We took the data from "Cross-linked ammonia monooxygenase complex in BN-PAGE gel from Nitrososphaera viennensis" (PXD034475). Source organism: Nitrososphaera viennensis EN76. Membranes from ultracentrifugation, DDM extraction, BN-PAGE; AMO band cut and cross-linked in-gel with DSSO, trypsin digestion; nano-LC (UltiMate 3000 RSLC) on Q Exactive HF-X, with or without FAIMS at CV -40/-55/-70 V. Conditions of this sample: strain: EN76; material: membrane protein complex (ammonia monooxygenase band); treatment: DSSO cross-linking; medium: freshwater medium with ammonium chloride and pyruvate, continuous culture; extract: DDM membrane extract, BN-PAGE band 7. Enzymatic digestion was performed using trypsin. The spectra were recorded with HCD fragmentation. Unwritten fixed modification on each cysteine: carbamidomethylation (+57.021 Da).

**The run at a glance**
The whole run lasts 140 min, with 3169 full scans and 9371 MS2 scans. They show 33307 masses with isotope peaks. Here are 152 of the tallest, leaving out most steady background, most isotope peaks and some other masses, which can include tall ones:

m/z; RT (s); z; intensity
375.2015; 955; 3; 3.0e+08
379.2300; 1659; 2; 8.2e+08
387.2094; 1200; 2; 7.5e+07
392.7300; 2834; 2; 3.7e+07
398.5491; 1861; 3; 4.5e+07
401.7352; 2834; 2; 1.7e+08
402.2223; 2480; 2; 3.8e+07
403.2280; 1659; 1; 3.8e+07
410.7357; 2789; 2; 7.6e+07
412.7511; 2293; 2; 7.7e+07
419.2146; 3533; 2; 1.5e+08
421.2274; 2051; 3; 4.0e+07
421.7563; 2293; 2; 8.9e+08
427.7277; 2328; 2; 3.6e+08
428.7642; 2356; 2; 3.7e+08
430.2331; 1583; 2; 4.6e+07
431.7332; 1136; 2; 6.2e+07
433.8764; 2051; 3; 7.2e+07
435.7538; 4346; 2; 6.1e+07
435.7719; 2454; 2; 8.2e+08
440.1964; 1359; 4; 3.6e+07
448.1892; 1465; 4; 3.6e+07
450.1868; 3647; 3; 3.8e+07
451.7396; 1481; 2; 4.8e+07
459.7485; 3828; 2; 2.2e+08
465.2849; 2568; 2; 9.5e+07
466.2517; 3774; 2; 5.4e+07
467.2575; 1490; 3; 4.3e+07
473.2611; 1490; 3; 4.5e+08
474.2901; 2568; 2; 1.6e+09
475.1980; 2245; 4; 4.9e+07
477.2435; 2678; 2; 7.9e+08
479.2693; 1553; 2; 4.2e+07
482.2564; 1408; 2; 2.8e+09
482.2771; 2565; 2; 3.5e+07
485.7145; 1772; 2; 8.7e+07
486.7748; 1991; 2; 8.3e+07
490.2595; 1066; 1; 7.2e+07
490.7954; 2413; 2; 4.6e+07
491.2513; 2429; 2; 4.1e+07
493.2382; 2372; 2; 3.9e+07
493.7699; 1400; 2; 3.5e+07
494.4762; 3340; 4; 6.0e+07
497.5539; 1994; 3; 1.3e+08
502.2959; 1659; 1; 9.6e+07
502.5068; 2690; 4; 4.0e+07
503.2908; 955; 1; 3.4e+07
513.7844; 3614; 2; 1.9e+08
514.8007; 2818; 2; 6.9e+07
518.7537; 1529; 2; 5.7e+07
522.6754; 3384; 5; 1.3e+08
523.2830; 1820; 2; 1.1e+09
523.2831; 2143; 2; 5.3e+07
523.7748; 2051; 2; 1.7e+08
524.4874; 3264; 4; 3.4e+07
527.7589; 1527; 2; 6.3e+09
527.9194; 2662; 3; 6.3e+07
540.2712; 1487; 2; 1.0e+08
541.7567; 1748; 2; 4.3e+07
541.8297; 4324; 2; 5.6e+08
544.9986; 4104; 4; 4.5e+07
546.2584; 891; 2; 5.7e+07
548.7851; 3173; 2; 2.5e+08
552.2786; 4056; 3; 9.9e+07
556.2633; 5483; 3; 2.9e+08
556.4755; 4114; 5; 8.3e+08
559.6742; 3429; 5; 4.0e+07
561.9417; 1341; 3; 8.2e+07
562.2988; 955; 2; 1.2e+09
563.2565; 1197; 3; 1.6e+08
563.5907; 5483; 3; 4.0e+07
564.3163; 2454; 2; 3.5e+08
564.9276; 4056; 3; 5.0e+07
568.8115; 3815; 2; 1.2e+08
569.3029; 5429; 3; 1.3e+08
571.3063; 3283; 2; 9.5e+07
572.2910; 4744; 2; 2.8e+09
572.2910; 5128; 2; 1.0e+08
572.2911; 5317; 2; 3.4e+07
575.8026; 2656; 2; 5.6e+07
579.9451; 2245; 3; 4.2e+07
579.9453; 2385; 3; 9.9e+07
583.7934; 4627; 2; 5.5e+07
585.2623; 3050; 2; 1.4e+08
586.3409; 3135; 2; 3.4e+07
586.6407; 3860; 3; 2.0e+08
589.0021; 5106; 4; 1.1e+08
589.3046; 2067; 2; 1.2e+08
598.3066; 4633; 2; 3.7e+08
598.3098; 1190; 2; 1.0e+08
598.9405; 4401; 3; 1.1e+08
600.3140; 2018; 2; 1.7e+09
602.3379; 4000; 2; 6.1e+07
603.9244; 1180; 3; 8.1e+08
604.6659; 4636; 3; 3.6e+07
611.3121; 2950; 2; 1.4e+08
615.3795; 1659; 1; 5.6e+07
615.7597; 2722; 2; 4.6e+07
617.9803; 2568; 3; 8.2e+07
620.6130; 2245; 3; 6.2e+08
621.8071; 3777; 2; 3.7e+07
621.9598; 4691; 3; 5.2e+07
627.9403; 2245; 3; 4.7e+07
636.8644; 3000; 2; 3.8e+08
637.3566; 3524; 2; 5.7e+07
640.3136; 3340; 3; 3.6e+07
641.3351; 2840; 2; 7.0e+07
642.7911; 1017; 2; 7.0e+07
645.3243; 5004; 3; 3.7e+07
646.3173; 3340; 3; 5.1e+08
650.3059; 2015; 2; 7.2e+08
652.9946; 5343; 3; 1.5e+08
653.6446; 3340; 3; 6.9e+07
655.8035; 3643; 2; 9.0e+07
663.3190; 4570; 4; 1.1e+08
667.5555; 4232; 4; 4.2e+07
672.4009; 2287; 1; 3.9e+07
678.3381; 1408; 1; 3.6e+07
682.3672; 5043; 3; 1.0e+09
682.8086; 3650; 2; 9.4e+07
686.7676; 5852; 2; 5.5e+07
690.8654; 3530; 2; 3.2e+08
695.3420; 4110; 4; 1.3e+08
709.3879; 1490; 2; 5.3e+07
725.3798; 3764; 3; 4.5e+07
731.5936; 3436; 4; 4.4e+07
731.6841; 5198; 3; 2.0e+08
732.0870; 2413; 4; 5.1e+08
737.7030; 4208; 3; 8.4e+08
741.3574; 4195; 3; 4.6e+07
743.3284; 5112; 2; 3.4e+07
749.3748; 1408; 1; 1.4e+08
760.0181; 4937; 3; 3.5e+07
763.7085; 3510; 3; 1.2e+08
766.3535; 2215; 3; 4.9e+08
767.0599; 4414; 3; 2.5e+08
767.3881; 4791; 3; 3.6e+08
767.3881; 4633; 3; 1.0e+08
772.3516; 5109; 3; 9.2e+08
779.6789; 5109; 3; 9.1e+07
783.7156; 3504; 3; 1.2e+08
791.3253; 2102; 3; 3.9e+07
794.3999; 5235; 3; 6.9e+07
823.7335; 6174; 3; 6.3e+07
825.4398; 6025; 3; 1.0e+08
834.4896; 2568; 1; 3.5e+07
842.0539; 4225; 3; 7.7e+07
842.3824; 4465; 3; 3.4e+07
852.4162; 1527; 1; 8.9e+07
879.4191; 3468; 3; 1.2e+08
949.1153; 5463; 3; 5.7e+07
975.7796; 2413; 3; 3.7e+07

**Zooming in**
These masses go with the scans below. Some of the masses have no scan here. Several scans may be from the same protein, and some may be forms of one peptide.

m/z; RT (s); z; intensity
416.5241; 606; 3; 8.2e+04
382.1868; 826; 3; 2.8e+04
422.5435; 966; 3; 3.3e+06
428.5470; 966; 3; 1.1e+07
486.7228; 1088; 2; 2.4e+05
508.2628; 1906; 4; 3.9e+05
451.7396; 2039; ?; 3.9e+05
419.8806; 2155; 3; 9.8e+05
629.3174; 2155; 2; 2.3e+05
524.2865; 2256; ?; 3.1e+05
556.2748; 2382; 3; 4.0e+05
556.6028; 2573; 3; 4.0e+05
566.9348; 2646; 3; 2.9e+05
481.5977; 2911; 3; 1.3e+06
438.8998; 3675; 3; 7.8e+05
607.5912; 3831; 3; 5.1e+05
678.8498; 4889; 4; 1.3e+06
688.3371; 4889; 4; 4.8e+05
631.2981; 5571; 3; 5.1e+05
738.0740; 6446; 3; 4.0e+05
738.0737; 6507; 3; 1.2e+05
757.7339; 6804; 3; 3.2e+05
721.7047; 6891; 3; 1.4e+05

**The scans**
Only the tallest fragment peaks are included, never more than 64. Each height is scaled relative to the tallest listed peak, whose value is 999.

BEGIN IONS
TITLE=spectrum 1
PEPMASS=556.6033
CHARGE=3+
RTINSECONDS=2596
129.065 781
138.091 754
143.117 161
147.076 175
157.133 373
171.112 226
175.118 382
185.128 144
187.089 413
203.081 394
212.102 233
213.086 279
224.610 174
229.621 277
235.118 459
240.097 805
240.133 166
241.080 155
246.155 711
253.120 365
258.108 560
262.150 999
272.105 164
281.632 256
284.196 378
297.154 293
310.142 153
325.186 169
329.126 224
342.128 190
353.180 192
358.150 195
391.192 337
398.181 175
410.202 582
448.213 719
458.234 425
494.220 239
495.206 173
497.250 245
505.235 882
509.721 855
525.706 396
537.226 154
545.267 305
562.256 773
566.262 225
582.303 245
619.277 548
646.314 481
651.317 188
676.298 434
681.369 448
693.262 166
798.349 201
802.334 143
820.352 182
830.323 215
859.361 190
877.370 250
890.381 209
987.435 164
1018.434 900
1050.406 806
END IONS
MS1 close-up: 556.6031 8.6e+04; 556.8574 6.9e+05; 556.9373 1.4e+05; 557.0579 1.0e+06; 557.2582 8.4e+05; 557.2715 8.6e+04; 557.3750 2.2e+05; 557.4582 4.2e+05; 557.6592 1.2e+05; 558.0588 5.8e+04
Annotated peaks: y(1) = 175.118; y(2) = 246.155; y(4) = 458.234; y(4)(2+) = 229.621; y(5) = 545.267; y(6) = 646.314; y(8) = 890.381; y(9) = 987.435; y(9)(2+) = 494.220; b(2) = 185.128; b(5) = 582.303; b(6) = 681.369; a(2) = 157.133
Matches:
  ALPHYVPN[Deamidated]ETSPDAR - probable, 95%

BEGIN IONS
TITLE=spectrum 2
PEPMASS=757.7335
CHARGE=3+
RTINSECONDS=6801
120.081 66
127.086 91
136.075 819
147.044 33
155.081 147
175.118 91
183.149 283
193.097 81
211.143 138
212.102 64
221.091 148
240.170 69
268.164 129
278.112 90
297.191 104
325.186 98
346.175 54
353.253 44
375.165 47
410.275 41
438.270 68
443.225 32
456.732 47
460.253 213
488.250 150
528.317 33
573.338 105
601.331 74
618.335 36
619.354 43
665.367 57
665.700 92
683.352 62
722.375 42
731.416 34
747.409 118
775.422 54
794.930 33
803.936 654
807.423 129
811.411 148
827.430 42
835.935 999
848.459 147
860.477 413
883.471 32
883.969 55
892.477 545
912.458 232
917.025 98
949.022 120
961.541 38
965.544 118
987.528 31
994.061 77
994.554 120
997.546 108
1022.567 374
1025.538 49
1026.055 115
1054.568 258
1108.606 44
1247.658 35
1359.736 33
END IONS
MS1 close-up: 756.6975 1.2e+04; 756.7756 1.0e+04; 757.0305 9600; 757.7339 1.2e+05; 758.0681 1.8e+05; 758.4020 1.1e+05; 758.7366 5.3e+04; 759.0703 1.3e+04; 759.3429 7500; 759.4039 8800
Annotated peaks: y(1) = 175.118; y(5) = 683.352; y(7) = 811.411; y(8) = 912.458; y(8)(2+) = 456.732; y(9) = 1025.538; y(12)(2+) = 722.375; y(14)(2+) = 807.423; y(15)(2+) = 835.935; y(16)(2+) = 892.477; y(17)(2+) = 949.022; y(18)(2+) = 997.546; y(18)(3+) = 665.367; y(19)(2+) = 1026.055; y(20)(2+) = 1054.568; b(2) = 221.091; b(3) = 278.112; b(4) = 375.165; b(5) = 488.250; b(6) = 601.331; b(13) = 1359.736; b(16)(2+) = 794.930; y(5)-64 = 619.354; y(7)-64 = 747.409; y(8)-64 = 848.459; y(9)-64 = 961.541; y(10)-64 = 1108.606; y(14)-64(2+) = 775.422; y(15)-64(2+) = 803.936; y(15)-17(2+) = 827.430; y(16)-64(2+) = 860.477; y(16)-18(2+) = 883.471; y(16)-17(2+) = 883.969; y(17)-64(2+) = 917.025; y(18)-64(2+) = 965.544; y(19)-64(2+) = 994.061; y(20)-64(2+) = 1022.567; a(2) = 193.097; a(5) = 460.253; a(6) = 573.338; int(GP-28) = 127.086; int(GP) = 155.081; int(PI-28) = 183.149; int(PI) = 211.143; int(GGP) = 212.102; int(GPI) = 268.164; int(GGPI) = 325.186; int(PIIGG) = 438.270; immonium F = 120.081; immonium Y = 136.075; y(18)(3+) 13C = 665.700; y(19)-64(2+) 13C = 994.554
Matches:
  YGGPIIGGIRDFITGAFM[Oxidation]LTR - confident, 99%

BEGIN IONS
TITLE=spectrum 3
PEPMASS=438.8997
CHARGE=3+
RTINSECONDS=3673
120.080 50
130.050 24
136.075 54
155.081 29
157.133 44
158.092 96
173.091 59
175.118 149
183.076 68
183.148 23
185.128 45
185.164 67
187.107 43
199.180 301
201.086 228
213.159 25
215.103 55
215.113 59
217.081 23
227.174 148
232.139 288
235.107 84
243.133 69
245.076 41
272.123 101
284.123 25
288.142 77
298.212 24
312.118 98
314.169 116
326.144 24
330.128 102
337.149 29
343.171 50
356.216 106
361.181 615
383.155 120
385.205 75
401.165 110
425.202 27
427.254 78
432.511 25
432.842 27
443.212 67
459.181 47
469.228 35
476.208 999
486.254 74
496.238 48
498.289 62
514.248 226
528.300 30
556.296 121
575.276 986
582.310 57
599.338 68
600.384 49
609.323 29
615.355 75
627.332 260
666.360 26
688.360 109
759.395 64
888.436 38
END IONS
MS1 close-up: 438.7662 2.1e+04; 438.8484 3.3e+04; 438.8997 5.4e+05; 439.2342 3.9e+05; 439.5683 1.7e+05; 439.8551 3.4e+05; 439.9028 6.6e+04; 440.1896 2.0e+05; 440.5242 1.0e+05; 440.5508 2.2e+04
Annotated peaks: y(1) = 175.118; y(2) = 232.139; y(3) = 361.181; y(4) = 476.208; y(5) = 575.276; y(5)(2+) = 288.142; y(6) = 688.360; y(7) = 759.395; y(8) = 888.436; b(2) = 227.174; b(3) = 356.216; b(4) = 427.254; b(5) = 556.296; b(6) = 627.332; y(1)-17 = 158.092; y(2)-17 = 215.113; y(3)-18 = 343.171; y(4)-17 = 459.181; b(6)-18 = 609.323; a(2) = 199.180; a(5) = 528.300; a(6) = 599.338; int(AI-28) = 157.133; int(EA-28) = 173.091; int(EA-18) = 183.076; int(AI) = 185.128; int(IV-28) = 185.164; int(VD-28) = 187.107; int(EA) = 201.086; int(IV) = 213.159; int(VD) = 215.103; int(DE-28) = 217.081; int(IE) = 243.133; int(DE) = 245.076; int(AEA) = 272.123; int(EAE-18) = 312.118; int(IEA) = 314.169; int(EAE) = 330.128; int(AEAI) = 385.205; int(EAEA) = 401.165; int(IEAE) = 443.212
Matches:
  LIEAEAIVDEGR - confident, 99%

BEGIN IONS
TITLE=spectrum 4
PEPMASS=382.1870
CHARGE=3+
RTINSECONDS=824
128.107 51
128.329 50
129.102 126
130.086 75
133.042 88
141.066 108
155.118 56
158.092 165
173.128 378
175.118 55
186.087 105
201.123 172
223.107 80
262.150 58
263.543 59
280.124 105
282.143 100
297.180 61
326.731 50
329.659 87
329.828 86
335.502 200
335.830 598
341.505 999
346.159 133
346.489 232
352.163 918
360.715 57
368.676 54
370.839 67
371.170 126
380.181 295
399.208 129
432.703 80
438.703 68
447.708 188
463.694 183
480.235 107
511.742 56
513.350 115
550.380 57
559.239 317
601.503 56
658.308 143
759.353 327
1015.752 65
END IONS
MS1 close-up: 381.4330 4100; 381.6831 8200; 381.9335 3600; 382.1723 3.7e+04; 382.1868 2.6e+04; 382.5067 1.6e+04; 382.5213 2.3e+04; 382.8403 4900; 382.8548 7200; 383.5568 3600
Annotated peaks: y(1) = 175.118; y(2) = 262.150; y(3) = 399.208; y(4) = 559.239; y(4)(2+) = 280.124; y(5) = 658.308; y(5)(2+) = 329.659; y(6) = 759.353; y(6)(2+) = 380.181; y(8)(2+) = 480.235; b(2) = 186.087; a(2) = 158.092; immonium C(cam) = 133.042
Matches:
  NATVTVCHSR - confident, 99%

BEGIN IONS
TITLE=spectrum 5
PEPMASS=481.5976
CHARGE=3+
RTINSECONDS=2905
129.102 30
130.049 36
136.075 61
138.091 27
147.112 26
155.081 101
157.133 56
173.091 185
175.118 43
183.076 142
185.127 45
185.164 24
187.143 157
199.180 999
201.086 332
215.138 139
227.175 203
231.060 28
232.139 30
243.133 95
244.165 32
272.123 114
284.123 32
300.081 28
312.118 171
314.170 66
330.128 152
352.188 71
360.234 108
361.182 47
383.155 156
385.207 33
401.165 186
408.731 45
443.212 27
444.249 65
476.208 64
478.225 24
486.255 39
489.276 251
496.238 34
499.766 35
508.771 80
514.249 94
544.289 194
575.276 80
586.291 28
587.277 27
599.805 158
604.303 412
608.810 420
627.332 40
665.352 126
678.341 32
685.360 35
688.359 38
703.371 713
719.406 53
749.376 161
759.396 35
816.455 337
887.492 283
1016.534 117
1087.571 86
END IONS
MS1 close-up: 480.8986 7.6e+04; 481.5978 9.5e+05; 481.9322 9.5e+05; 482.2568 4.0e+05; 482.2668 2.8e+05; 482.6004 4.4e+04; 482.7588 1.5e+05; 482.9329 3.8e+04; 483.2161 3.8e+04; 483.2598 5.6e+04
Relative to scan 3, the neutral mass is about 128.09 Da heavier. The peaks in common include that scan's b(2) and b(6). Moved by the same mass, divided by the ion's charge: scan 3's y(2) to 360.234 (y(3) here), y(3) to 489.276 (y(4) here), y(4) to 604.303 (y(5) here), y(5) to 703.371 (y(6) here), y(5)(2+) to 352.188 (y(6)(2+) here).
Annotated peaks: y(1) = 147.112; y(3) = 360.234; y(4) = 489.276; y(5) = 604.303; y(6) = 703.371; y(6)(2+) = 352.188; y(7) = 816.455; y(7)(2+) = 408.731; y(8) = 887.492; y(8)(2+) = 444.249; y(9) = 1016.534; y(9)(2+) = 508.771; y(10) = 1087.571; y(10)(2+) = 544.289; y(11)(2+) = 608.810; y(12)(2+) = 665.352; b(2) = 227.175; b(6) = 627.332; y(1)-18 = 129.102; y(5)-18 = 586.291; y(5)-17 = 587.277; y(6)-18 = 685.360; y(9)-18(2+) = 499.766; y(11)-18(2+) = 599.805; a(2) = 199.180; int(AI-28) = 157.133; int(EA-28) = 173.091; int(EA-18) = 183.076; int(AI) = 185.127; int(EA) = 201.086; int(IE-28) = 215.138; int(IE) = 243.133; int(AEA) = 272.123; int(EAE-18) = 312.118; int(IEA) = 314.170; int(EAE) = 330.128; int(AEAI) = 385.207; int(EAEA) = 401.165; int(IEAE) = 443.212
Matches:
  LIEAEAIVDEGRK - confident, 99%

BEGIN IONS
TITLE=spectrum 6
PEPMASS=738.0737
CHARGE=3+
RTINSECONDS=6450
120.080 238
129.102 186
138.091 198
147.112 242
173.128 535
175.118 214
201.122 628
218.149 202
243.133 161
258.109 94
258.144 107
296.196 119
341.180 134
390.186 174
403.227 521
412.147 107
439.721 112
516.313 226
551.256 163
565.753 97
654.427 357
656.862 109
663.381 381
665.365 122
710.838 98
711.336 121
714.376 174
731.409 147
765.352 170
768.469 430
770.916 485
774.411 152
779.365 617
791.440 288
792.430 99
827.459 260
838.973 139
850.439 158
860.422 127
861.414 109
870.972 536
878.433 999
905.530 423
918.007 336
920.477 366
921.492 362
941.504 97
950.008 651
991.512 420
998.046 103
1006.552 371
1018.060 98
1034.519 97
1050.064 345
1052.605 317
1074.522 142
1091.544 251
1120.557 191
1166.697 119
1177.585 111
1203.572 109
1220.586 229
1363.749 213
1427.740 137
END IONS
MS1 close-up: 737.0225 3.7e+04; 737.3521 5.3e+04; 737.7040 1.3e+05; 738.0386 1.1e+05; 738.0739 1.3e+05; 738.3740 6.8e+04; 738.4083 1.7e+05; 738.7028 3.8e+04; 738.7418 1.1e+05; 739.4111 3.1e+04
Annotated peaks: y(1) = 175.118; y(6) = 654.427; y(7) = 768.469; y(8) = 905.530; y(9) = 1052.605; y(11)(2+) = 656.862; y(12) = 1427.740; y(12)(2+) = 714.376; y(13)(2+) = 770.916; y(14)(2+) = 827.459; y(15)(2+) = 870.972; y(16)(2+) = 921.492; y(17)(2+) = 950.008; y(18)(2+) = 1006.552; y(19)(2+) = 1050.064; b(2) = 201.122; y(12)-64 = 1363.749; y(15)-64(2+) = 838.973; y(17)-64(2+) = 918.007; y(17)-17(2+) = 941.504; y(18)-17(2+) = 998.046; y(19)-64(2+) = 1018.060; b(3)-18 = 296.196; a(2) = 173.128; int(SLG) = 258.144; immonium F = 120.080
Matches:
  ISLGTSIIDM[Oxidation]LFHNPVVLAR - confident, 99%
Likely interfering peptide: LGEHNIDVLEGNEQFINAAK (3+), giving y(1) = 147.112; y(2) = 218.149; y(4) = 403.227; y(5) = 516.313; b(5) = 551.256; y(6) = 663.381; b(7) = 779.365; y(7) = 791.440; b(8) = 878.433; y(8) = 920.477; b(9) = 991.512; y(9) = 1034.519; y(10) = 1091.544; b(10) = 1120.557; b(11) = 1177.585; y(11) = 1220.586

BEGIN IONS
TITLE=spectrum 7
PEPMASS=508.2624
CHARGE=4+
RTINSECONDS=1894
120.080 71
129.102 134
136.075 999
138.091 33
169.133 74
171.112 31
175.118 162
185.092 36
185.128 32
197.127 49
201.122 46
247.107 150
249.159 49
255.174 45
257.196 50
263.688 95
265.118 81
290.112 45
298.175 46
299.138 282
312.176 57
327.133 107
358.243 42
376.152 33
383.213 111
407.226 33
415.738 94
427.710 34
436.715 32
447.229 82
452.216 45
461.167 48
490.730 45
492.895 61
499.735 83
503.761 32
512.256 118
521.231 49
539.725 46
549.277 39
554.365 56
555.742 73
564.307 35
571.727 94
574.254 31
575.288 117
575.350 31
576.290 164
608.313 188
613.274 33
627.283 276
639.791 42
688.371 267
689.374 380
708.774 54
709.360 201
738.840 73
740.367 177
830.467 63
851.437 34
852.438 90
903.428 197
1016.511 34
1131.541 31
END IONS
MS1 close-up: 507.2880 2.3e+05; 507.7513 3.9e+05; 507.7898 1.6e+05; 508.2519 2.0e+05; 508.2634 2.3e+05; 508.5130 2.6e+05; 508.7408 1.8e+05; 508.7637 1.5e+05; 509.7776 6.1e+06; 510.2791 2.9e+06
Annotated peaks: y(1) = 175.118; y(2) = 312.176; y(3) = 383.213; y(4) = 512.256; y(5) = 627.283; y(6) = 740.367; y(7) = 903.428; y(7)(2+) = 452.216; y(8) = 1016.511; y(9) = 1131.541; y(10)(2+) = 639.791; y(12)(2+) = 738.840; y(12)(3+) = 492.895; b(2) = 257.196; b(2)(2+) = 129.102; b(5) = 554.365; b(10)(2+) = 564.307; p-18(4+) = 503.761; int(PV-28) = 169.133; int(PV) = 197.127; int(VT) = 201.122; int(PVT) = 298.175; int(M[Oxidation]DI) = 376.152; int(PTM[Oxidation]D) = 461.167; int(PTM[Oxidation]DI) = 574.254; immonium Y = 136.075
Matches:
  KKPVTPTM[Oxidation]DIYLDEAHR - confident, 99%

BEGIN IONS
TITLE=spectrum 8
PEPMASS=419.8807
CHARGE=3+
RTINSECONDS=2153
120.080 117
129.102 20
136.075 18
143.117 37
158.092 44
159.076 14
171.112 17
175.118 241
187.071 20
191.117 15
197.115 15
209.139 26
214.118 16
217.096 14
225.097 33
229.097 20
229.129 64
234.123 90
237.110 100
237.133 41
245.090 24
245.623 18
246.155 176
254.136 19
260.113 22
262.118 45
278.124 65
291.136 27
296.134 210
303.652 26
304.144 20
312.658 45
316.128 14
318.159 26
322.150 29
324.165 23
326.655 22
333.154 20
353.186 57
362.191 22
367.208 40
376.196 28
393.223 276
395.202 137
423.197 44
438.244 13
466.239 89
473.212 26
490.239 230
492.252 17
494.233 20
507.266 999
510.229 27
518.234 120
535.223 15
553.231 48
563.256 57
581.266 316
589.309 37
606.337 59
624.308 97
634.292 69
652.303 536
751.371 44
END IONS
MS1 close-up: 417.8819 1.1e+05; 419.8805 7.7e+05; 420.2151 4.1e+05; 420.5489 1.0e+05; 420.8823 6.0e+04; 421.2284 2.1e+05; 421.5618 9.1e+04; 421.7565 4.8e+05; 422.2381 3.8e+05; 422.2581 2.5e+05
Annotated peaks: y(1) = 175.118; y(2) = 246.155; y(3) = 393.223; y(3)(2+) = 197.115; y(4) = 507.266; y(4)(2+) = 254.136; y(5) = 606.337; b(2) = 159.076; b(3) = 296.134; b(4) = 395.202; b(5) = 466.239; b(6) = 581.266; b(6)(2+) = 291.136; b(7) = 652.303; b(7)(2+) = 326.655; b(8) = 751.371; y(1)-17 = 158.092; y(2)-17 = 229.129; y(4)-17 = 490.239; y(4)-17(2+) = 245.623; y(5)-17 = 589.309; b(3)-18 = 278.124; b(6)-18 = 563.256; b(7)-18 = 634.292; a(4) = 367.208; a(5) = 438.244; a(7) = 624.308; int(VA-28) = 143.117; int(VA) = 171.112; int(AD) = 187.071; int(HV-28) = 209.139; int(VN) = 214.118; int(SH) = 225.097; int(NF-28) = 234.123; int(HV) = 237.133; int(NF) = 262.118; int(SHV) = 324.165; int(NFA) = 333.154; int(HVAD) = 423.197; immonium F = 120.080
Matches:
  ASHVADAVNFAR - confident, 99%

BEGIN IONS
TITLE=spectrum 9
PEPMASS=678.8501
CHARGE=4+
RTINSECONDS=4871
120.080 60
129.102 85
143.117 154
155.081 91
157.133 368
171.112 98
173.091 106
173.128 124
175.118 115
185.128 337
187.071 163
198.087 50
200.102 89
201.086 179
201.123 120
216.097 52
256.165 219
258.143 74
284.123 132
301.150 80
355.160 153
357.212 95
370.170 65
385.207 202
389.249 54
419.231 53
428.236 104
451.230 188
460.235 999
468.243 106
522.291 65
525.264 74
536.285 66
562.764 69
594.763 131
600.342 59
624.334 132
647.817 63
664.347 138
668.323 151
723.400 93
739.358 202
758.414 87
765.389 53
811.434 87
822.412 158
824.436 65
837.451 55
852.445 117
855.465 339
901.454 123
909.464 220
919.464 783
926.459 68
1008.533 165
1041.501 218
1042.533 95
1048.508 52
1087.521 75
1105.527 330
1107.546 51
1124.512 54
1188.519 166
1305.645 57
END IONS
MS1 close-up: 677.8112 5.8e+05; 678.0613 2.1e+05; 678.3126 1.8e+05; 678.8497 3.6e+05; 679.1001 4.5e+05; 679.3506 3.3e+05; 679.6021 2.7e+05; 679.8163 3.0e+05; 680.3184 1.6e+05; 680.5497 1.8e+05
Annotated peaks: y(1) = 175.118; y(3) = 389.249; y(4) = 536.285; y(5) = 664.347; y(6) = 765.389; y(7) = 822.412; y(8) = 919.464; y(8)(2+) = 460.235; y(9) = 1048.508; y(10) = 1105.527; y(12) = 1305.645; b(2) = 185.128; b(3) = 256.165; b(4) = 385.207; b(7) = 668.323; b(8) = 739.358; b(9) = 852.445; b(10) = 909.464; b(11) = 1008.533; y(5)-64 = 600.342; y(7)-64 = 758.414; y(8)-64 = 855.465; y(8)-18 = 901.454; y(8)-64(2+) = 428.236; y(8)-18(2+) = 451.230; y(10)-18 = 1087.521; y(22)-17(2+) = 1107.546; a(2) = 157.133; a(4) = 357.212; int(IG-28) = 143.117; int(PG) = 155.081; int(IG) = 171.112; int(TA) = 173.091; int(VT-28) = 173.128; int(GE) = 187.071; int(QS-18) = 198.087; int(AQ) = 200.102; int(AE) = 201.086; int(VT) = 201.123; int(QS) = 216.097; int(SIG) = 258.143; int(EPG) = 284.123; int(TAQ) = 301.150; int(AEPG) = 355.160; int(PGEAI) = 468.243; int(PGEAIG) = 525.264
Matches:
  ALAEPGEAIGVVTAQSIGEPGTQM[Oxidation]TLR - confident, 99%

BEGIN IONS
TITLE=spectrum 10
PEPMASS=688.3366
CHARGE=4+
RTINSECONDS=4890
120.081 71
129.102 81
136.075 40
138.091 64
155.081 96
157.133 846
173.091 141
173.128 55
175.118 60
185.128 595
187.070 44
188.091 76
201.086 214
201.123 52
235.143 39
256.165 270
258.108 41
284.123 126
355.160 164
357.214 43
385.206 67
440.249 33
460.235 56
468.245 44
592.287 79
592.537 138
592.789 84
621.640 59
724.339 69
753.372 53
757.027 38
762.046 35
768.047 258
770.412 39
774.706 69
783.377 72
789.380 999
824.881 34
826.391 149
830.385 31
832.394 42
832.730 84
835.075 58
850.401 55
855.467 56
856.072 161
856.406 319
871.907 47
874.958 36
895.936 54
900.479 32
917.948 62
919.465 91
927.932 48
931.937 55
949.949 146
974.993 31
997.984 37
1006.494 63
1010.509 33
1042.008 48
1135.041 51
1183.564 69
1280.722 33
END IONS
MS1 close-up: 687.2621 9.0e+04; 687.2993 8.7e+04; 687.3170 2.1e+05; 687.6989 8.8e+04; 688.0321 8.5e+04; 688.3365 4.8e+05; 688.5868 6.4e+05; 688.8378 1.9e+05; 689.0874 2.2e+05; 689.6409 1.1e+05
Annotated peaks: y(1) = 175.118; y(8) = 919.465; y(8)(2+) = 460.235; y(16)(2+) = 871.907; y(18)(2+) = 949.949; y(19)(2+) = 1006.494; y(20)(2+) = 1042.008; y(22)(2+) = 1135.041; y(23)(2+) = 1183.564; b(2) = 185.128; b(3) = 256.165; b(4) = 385.206; y(8)-64 = 855.467; y(18)-64(2+) = 917.948; y(19)-17(2+) = 997.984; a(2) = 157.133; a(4) = 357.214; int(GEA) = 258.108; int(EPG) = 284.123; int(AEPG) = 355.160; int(PGEAI) = 468.245
Matches:
  ALAEPGEAIGVVTAQSIGEPGTQM[Oxidation]TLR, carrying a calcium ion in place of two protons (+37.947 Da) at an undetermined site - unlikely, 30%
  ALAEPGEAIGVVTAQSIGEP[Oxidation]GTQMTLR + a calcium ion in place of two protons (+37.947 Da) (site open) - unlikely, 10%
  something unlisted - possible, 60%
The fragments leave the site open.

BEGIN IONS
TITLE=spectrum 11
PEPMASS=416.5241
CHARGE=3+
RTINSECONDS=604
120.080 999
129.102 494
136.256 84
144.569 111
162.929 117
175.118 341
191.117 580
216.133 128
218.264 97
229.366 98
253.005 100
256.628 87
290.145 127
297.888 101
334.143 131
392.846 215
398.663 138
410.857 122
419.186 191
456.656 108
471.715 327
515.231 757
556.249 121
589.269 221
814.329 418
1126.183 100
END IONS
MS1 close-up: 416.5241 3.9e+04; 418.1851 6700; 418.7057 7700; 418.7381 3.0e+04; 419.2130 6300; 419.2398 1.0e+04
Annotated peaks: y(1) = 175.118; y(2) = 290.145; y(3) = 419.186; y(4) = 556.249; y(6) = 814.329; y(7)(2+) = 471.715; y(8)(2+) = 515.231; y(9)(3+) = 392.846; y(5)-18(2+) = 334.143; y(6)-18(2+) = 398.663; a(2) = 191.117; int(SK) = 216.133; immonium F = 120.080
Matches:
  AFSKEEHEDR - confident, 99%

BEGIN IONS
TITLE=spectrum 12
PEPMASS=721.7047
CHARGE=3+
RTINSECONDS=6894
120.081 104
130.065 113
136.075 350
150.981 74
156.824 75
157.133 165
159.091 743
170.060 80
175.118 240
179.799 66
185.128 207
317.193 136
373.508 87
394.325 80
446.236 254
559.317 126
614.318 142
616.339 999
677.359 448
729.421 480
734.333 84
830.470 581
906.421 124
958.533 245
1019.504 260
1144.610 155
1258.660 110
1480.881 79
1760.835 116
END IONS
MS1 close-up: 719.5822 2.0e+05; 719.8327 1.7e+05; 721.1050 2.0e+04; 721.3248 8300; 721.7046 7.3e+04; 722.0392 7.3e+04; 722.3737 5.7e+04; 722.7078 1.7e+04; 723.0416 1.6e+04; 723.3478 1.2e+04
Annotated peaks: y(1) = 175.118; y(3) = 317.193; y(4) = 446.236; y(5) = 559.317; y(6) = 616.339; y(7) = 729.421; y(8) = 830.470; y(9) = 958.533; y(10) = 1144.610; b(2) = 185.128; b(6) = 614.318; b(8) = 906.421; b(9) = 1019.504; a(2) = 157.133; immonium Y = 136.075; immonium W = 159.091
Matches:
  IATN[Deamidated]NVYEIWQTLGIEAAR - possible, 55%
  IATNN[Deamidated]VYEIWQTLGIEAAR - possible, 40%
The fragments leave the site open.

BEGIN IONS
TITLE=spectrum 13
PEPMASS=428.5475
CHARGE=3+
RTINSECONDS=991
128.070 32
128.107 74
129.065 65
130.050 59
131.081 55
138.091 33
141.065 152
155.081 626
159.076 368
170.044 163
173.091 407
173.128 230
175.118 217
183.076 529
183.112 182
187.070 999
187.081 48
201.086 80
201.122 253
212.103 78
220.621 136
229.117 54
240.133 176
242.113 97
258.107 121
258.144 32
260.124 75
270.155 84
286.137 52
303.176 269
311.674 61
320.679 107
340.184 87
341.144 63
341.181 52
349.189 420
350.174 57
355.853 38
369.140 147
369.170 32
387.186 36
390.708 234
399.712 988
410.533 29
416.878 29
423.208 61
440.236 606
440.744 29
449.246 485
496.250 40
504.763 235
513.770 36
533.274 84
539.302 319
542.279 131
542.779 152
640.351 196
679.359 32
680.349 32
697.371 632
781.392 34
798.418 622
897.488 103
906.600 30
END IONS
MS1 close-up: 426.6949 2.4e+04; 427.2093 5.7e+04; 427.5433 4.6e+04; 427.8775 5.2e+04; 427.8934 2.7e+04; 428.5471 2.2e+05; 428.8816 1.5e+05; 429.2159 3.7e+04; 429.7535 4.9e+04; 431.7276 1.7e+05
Annotated peaks: y(1) = 175.118; y(2) = 303.176; y(3) = 440.236; y(3)(2+) = 220.621; y(4) = 539.302; y(4)(2+) = 270.155; y(5) = 640.351; y(5)(2+) = 320.679; y(6) = 697.371; y(6)(2+) = 349.189; y(7) = 798.418; y(7)(2+) = 399.712; y(8) = 897.488; y(8)(2+) = 449.246; y(9)(2+) = 513.770; y(10)(2+) = 542.279; b(2) = 201.086; b(3) = 258.107; y(3)-17 = 423.208; y(5)-18(2+) = 311.674; y(6)-18 = 679.359; y(6)-17 = 680.349; y(6)-18(2+) = 340.184; y(7)-17 = 781.392; y(7)-18(2+) = 390.708; y(9)-18(2+) = 504.763; y(10)-18(2+) = 533.274; b(2)-18 = 183.076; b(4)-18 = 369.140; a(2) = 173.091; int(AG) = 129.065; int(TG-28) = 131.081; int(TG-18) = 141.065; int(TG) = 159.076; int(VT-28) = 173.128; int(VT-18) = 183.112; int(GE) = 187.070; int(VT) = 201.122; int(EV) = 229.117; int(VTG-18) = 240.133; int(TGT-18) = 242.113; int(VTG) = 258.144; int(TGT) = 260.124; int(GEV) = 286.137; int(GEVT) = 387.186; y(10)(2+) 13C = 542.779
Matches:
  EAGEVTGTVHQR - confident, 99%

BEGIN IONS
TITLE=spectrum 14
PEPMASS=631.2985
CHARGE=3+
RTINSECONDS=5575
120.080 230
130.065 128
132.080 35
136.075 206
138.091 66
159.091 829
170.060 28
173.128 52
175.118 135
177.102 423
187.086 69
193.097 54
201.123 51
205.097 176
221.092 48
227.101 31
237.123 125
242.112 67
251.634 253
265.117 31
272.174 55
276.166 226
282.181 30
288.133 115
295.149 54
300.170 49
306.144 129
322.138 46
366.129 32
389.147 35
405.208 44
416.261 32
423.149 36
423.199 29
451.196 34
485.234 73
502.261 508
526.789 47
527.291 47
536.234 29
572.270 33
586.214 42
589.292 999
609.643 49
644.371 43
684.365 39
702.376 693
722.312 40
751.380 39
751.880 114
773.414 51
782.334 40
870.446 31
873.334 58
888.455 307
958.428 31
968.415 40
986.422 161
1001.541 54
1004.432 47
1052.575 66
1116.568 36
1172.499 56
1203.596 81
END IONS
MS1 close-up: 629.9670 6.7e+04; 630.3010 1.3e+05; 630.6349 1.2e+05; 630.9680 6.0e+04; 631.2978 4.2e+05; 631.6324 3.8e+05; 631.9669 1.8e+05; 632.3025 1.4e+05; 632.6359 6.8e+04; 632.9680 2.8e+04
Annotated peaks: y(1) = 175.118; y(2) = 276.166; y(3) = 405.208; y(4) = 502.261; y(4)(2+) = 251.634; y(5) = 589.292; y(5)(2+) = 295.149; y(6) = 702.376; y(7) = 888.455; y(8) = 1001.541; y(9) = 1116.568; y(10) = 1203.596; b(2) = 205.097; b(3) = 306.144; b(9) = 1004.432; y(4)-17 = 485.234; y(5)-17 = 572.270; y(6)-18 = 684.365; y(7)-18 = 870.446; b(2)-18 = 187.086; b(3)-18 = 288.133; b(4)-18 = 451.196; b(8)-18 = 873.334; b(9)-18 = 986.422; b(10)-18 = 1172.499; a(2) = 177.102; int(LS-28) = 173.128; int(YG-28) = 193.097; int(LS) = 201.123; int(YG) = 221.092; int(PE) = 227.101; int(TY-28) = 237.123; int(TY) = 265.117; int(LW-28) = 272.174; int(LW) = 300.170; int(TYG) = 322.138; int(YSD) = 366.129; int(GYSD) = 423.149; immonium F = 120.080; immonium Y = 136.075; immonium W = 159.091
Matches:
  GFTYGYSDLWLSPETR - confident, 99%

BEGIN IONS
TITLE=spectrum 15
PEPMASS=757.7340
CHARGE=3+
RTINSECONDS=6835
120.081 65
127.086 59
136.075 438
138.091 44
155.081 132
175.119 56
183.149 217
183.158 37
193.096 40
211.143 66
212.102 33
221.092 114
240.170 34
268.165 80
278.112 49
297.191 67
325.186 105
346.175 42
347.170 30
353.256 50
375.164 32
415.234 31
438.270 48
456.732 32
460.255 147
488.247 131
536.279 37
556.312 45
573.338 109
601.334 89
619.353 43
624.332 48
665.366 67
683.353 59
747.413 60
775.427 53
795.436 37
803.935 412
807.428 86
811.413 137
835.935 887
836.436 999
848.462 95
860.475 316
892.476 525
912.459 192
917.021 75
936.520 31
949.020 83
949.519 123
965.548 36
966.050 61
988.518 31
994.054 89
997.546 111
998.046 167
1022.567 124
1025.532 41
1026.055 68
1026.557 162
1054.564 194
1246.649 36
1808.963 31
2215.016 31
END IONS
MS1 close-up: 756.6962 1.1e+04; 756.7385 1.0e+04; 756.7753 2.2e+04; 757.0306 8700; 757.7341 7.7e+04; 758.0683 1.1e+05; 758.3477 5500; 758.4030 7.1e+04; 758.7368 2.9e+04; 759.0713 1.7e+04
The same precursor as scan 2. The peaks in common include that scan's y(14)(2+), y(15)(2+), y(16)(2+), y(17)(2+), y(18)(2+), y(18)(3+), y(19)(2+) and y(20)(2+).
Annotated peaks: y(1) = 175.119; y(4) = 536.279; y(5) = 683.353; y(7) = 811.413; y(8) = 912.459; y(8)(2+) = 456.732; y(9) = 1025.532; y(14)(2+) = 807.428; y(15)(2+) = 835.935; y(16)(2+) = 892.476; y(17)(2+) = 949.020; y(18)(2+) = 997.546; y(18)(3+) = 665.366; y(19)(2+) = 1026.055; y(20)(2+) = 1054.564; b(2) = 221.092; b(3) = 278.112; b(4) = 375.164; b(5) = 488.247; b(6) = 601.334; b(12) = 1246.649; y(5)-64 = 619.353; y(7)-64 = 747.413; y(8)-64 = 848.462; y(14)-64(2+) = 775.427; y(15)-64(2+) = 803.935; y(16)-64(2+) = 860.475; y(17)-64(2+) = 917.021; y(18)-64(2+) = 965.548; y(19)-64(2+) = 994.054; y(20)-64(2+) = 1022.567; a(2) = 193.096; a(4) = 347.170; a(5) = 460.255; a(6) = 573.338; int(GP-28) = 127.086; int(GP) = 155.081; int(PI-28) = 183.149; int(PI) = 211.143; int(GGP) = 212.102; int(GPI) = 268.165; int(GGPI) = 325.186; int(PIIGG) = 438.270; immonium F = 120.081; immonium Y = 136.075; y(15)(2+) 13C = 836.436; y(17)(2+) 13C = 949.519; y(18)-64(2+) 13C = 966.050; y(18)(2+) 13C = 998.046; y(19)(2+) 13C = 1026.557
Matches:
  YGGPIIGGIRDFITGAFM[Oxidation]LTR - confident, 99%

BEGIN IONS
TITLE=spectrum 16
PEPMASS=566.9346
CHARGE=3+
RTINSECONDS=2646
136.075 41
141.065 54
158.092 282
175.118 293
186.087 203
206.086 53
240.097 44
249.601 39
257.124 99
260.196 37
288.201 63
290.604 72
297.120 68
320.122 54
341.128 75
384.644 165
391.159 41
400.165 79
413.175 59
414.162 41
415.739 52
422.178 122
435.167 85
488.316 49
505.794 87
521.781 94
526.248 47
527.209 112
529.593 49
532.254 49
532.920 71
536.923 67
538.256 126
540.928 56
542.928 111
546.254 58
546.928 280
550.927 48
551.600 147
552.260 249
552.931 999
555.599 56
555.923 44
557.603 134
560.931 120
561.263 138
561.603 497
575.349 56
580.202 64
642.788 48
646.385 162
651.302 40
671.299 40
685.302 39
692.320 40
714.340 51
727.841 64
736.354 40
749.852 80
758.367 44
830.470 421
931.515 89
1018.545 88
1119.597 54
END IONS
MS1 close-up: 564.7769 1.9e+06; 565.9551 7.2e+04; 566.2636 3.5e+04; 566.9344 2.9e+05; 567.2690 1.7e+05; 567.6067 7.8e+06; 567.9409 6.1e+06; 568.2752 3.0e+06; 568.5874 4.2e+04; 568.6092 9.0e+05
Annotated peaks: none made
Matches: unknown

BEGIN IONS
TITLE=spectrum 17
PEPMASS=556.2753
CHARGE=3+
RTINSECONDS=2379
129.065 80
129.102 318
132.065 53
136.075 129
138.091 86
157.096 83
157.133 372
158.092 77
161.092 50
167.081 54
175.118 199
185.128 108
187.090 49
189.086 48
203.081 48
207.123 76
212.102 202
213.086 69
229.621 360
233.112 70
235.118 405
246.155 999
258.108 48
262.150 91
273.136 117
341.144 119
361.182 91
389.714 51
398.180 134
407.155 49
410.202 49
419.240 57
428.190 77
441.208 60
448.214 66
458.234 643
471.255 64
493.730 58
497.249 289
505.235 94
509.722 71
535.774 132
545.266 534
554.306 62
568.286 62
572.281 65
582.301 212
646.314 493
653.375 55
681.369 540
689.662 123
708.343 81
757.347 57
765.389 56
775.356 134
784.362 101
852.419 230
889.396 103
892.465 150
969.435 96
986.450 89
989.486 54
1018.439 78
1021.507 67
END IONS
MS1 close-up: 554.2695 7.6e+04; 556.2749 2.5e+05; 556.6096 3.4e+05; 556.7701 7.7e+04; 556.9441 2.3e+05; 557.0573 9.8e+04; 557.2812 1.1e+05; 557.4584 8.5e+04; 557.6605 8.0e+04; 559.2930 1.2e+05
Compared with scan 1, this peptide measures about 0.98 Da lighter. The peaks in common include scan 1's b(5), b(6), y(1), y(2), y(4), y(4)(2+), y(5) and y(6). Moved by the same mass, divided by the ion's charge: that scan's y(8) to 889.396, y(9) to 986.450, y(9)(2+) to 493.730.
Annotated peaks: y(1) = 175.118; y(2) = 246.155; y(3) = 361.182; y(4) = 458.234; y(4)(2+) = 229.621; y(5) = 545.266; y(5)(2+) = 273.136; y(6) = 646.314; y(7) = 775.356; y(8) = 889.396; y(9) = 986.450; y(9)(2+) = 493.730; b(2) = 185.128; b(4) = 419.240; b(5) = 582.301; b(6) = 681.369; b(7)(2+) = 389.714; b(8) = 892.465; b(9) = 1021.507; y(1)-17 = 158.092; y(4)-17 = 441.208; y(7)-18 = 757.347; a(2) = 157.133; a(5) = 554.306; a(6) = 653.375; int(TS-28) = 161.092; int(TS) = 189.086; int(PH-28) = 207.123; int(PN) = 212.102; int(PD) = 213.086; int(PH) = 235.118; int(PNE) = 341.144; int(PHY) = 398.180; int(PHYV) = 497.249; int(PHYVPN) = 708.343; immonium Y = 136.075
Matches:
  ALPHYVPNETSPDAR - confident, 99%

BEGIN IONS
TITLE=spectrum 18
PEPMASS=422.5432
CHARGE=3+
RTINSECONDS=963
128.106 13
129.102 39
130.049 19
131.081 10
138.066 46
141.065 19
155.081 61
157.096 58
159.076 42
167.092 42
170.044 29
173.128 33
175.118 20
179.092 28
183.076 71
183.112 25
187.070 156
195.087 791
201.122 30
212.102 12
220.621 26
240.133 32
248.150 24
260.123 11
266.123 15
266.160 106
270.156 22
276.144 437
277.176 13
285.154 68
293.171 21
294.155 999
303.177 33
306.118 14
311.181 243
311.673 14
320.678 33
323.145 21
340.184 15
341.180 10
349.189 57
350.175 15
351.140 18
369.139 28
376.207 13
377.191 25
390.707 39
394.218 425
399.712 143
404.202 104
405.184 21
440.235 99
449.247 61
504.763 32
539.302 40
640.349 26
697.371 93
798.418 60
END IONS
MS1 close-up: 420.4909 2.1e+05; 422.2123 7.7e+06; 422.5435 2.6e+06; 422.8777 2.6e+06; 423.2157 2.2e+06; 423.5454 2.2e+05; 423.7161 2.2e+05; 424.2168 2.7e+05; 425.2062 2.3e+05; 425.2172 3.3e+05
Against scan 13, the neutral mass is about 18.01 Da lighter. The peaks in common include scan 13's y(4)(2+), y(5), y(5)(2+), y(6), y(6)(2+), y(7), y(7)(2+) and y(8)(2+). Moved by the same mass, divided by the ion's charge: scan 13's y(9)(2+) to 504.763.
Annotated peaks: y(1) = 175.118; y(2) = 303.177; y(3) = 440.235; y(3)(2+) = 220.621; y(4) = 539.302; y(4)(2+) = 270.156; y(5) = 640.349; y(5)(2+) = 320.678; y(6) = 697.371; y(6)(2+) = 349.189; y(7) = 798.418; y(7)(2+) = 399.712; y(8)(2+) = 449.247; y(9)(2+) = 504.763; b(4) = 369.139; y(5)-18(2+) = 311.673; y(6)-18(2+) = 340.184; y(7)-18(2+) = 390.707; b(2)-18 = 183.076
Matches:
  EAGE[Dehydrated]VTGTVHQR - likely, 80%
  E[Dehydrated]AGEVTGTVHQR - unlikely, 5%
The fragments leave the site open.

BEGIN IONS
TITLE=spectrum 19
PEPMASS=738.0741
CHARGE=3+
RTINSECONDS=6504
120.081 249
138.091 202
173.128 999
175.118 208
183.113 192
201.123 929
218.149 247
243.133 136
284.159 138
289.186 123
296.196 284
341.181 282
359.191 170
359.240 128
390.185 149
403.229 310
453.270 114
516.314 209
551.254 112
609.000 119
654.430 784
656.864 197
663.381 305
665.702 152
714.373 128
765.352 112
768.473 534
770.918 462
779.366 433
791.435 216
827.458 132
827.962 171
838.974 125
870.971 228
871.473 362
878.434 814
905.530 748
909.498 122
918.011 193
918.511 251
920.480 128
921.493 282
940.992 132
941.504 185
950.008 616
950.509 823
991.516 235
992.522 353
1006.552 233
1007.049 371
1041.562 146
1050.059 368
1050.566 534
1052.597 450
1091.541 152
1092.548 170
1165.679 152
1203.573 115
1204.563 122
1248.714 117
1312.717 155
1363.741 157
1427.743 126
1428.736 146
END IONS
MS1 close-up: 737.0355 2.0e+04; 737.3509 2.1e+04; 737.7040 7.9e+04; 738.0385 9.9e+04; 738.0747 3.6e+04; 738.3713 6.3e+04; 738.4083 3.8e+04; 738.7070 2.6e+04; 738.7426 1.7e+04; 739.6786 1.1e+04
The same precursor as scan 6. Recurring here: scan 6's y(12)(2+), y(13)(2+), y(14)(2+), y(15)(2+), y(16)(2+), y(17)(2+), y(18)(2+) and y(19)(2+).
Annotated peaks: y(1) = 175.118; y(3) = 359.240; y(6) = 654.430; y(7) = 768.473; y(8) = 905.530; y(8)(2+) = 453.270; y(9) = 1052.597; y(10) = 1165.679; y(11) = 1312.717; y(11)(2+) = 656.864; y(12) = 1427.743; y(12)(2+) = 714.373; y(13)(2+) = 770.918; y(14)(2+) = 827.458; y(15)(2+) = 870.971; y(16)(2+) = 921.493; y(17)(2+) = 950.008; y(18)(2+) = 1006.552; y(19)(2+) = 1050.059; b(2) = 201.123; y(11)-64 = 1248.714; y(12)-64 = 1363.741; y(15)-64(2+) = 838.974; y(17)-64(2+) = 918.011; y(17)-17(2+) = 941.504; y(19)-17(2+) = 1041.562; b(2)-18 = 183.113; b(3)-18 = 296.196; a(2) = 173.128; int(SLGT) = 359.191; immonium F = 120.081; y(14)(2+) 13C = 827.962; y(15)(2+) 13C = 871.473; y(17)-64(2+) 13C = 918.511; y(17)(2+) 13C = 950.509; y(18)(2+) 13C = 1007.049; y(19)(2+) 13C = 1050.566; y(12) 13C = 1428.736
Matches:
  ISLGTSIIDM[Oxidation]LFHNPVVLAR - confident, 99%
Likely interfering peptide: LGEHNIDVLEGNEQFINAAK (3+), giving y(2) = 218.149; y(3) = 289.186; y(4) = 403.229; y(5) = 516.314; b(5) = 551.254; y(6) = 663.381; b(7) = 779.366; y(7) = 791.435; b(8) = 878.434; y(8) = 920.480; b(9) = 991.516; y(10) = 1091.541

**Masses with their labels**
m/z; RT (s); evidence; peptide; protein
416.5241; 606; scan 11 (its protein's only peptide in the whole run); AFSKEEHEDR; tfb1 (rests on one peptide)
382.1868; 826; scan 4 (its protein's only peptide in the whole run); NATVTVCHSR; folD (rests on one peptide)
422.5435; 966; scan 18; EAGE[Dehydrated]VTGTVHQR (site uncertain); hsp21
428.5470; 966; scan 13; EAGEVTGTVHQR; hsp21
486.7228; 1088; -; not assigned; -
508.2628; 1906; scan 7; KKPVTPTM[Oxidation]DIYLDEAHR; rpoA
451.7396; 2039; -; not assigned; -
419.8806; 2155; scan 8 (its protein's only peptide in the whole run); ASHVADAVNFAR; pepA (rests on one peptide)
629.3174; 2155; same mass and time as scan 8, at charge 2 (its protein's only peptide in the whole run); ASHVADAVNFAR; pepA (rests on one peptide)
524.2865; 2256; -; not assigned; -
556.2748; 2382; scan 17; ALPHYVPNETSPDAR; rpoA
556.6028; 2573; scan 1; ALPHYVPN[Deamidated]ETSPDAR; rpoA
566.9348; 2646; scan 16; not assigned; -
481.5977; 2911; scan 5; LIEAEAIVDEGRK; rpoA
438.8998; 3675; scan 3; LIEAEAIVDEGR; rpoA
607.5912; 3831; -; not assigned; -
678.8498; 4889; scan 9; ALAEPGEAIGVVTAQSIGEPGTQM[Oxidation]TLR; rpoA
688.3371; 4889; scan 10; ALAEPGEAIGVVTAQSIGEPGTQM[Oxidation]TLR plus a calcium ion in place of two protons (+37.947 Da), site not determined (only a guess); rpoA, if the peptide is right
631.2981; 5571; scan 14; GFTYGYSDLWLSPETR; rpoA
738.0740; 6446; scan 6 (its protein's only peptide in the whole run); ISLGTSIIDM[Oxidation]LFHNPVVLAR; Luciferase-like monooxygenase family protein (A0A060HU45) (rests on one peptide)
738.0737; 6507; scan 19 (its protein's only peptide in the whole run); ISLGTSIIDM[Oxidation]LFHNPVVLAR; Luciferase-like monooxygenase family protein (A0A060HU45) (rests on one peptide)
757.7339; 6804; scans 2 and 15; YGGPIIGGIRDFITGAFM[Oxidation]LTR; rpoA
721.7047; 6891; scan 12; IATN[Deamidated]NVYEIWQTLGIEAAR (site uncertain); rpoA

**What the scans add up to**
- Scans 1, 2, 3, 5, 7, 9, 12, 14, 15 and 17: 8 peptides of Multifunctional fusion protein (rpoA, A0A060HJ87). These scans cover residues 547-567, 693-708, 815-829, 921-933, 986-1012, 1039-1055 and 1195-1213 of its 1322 residues. Scan 10 may belong here too.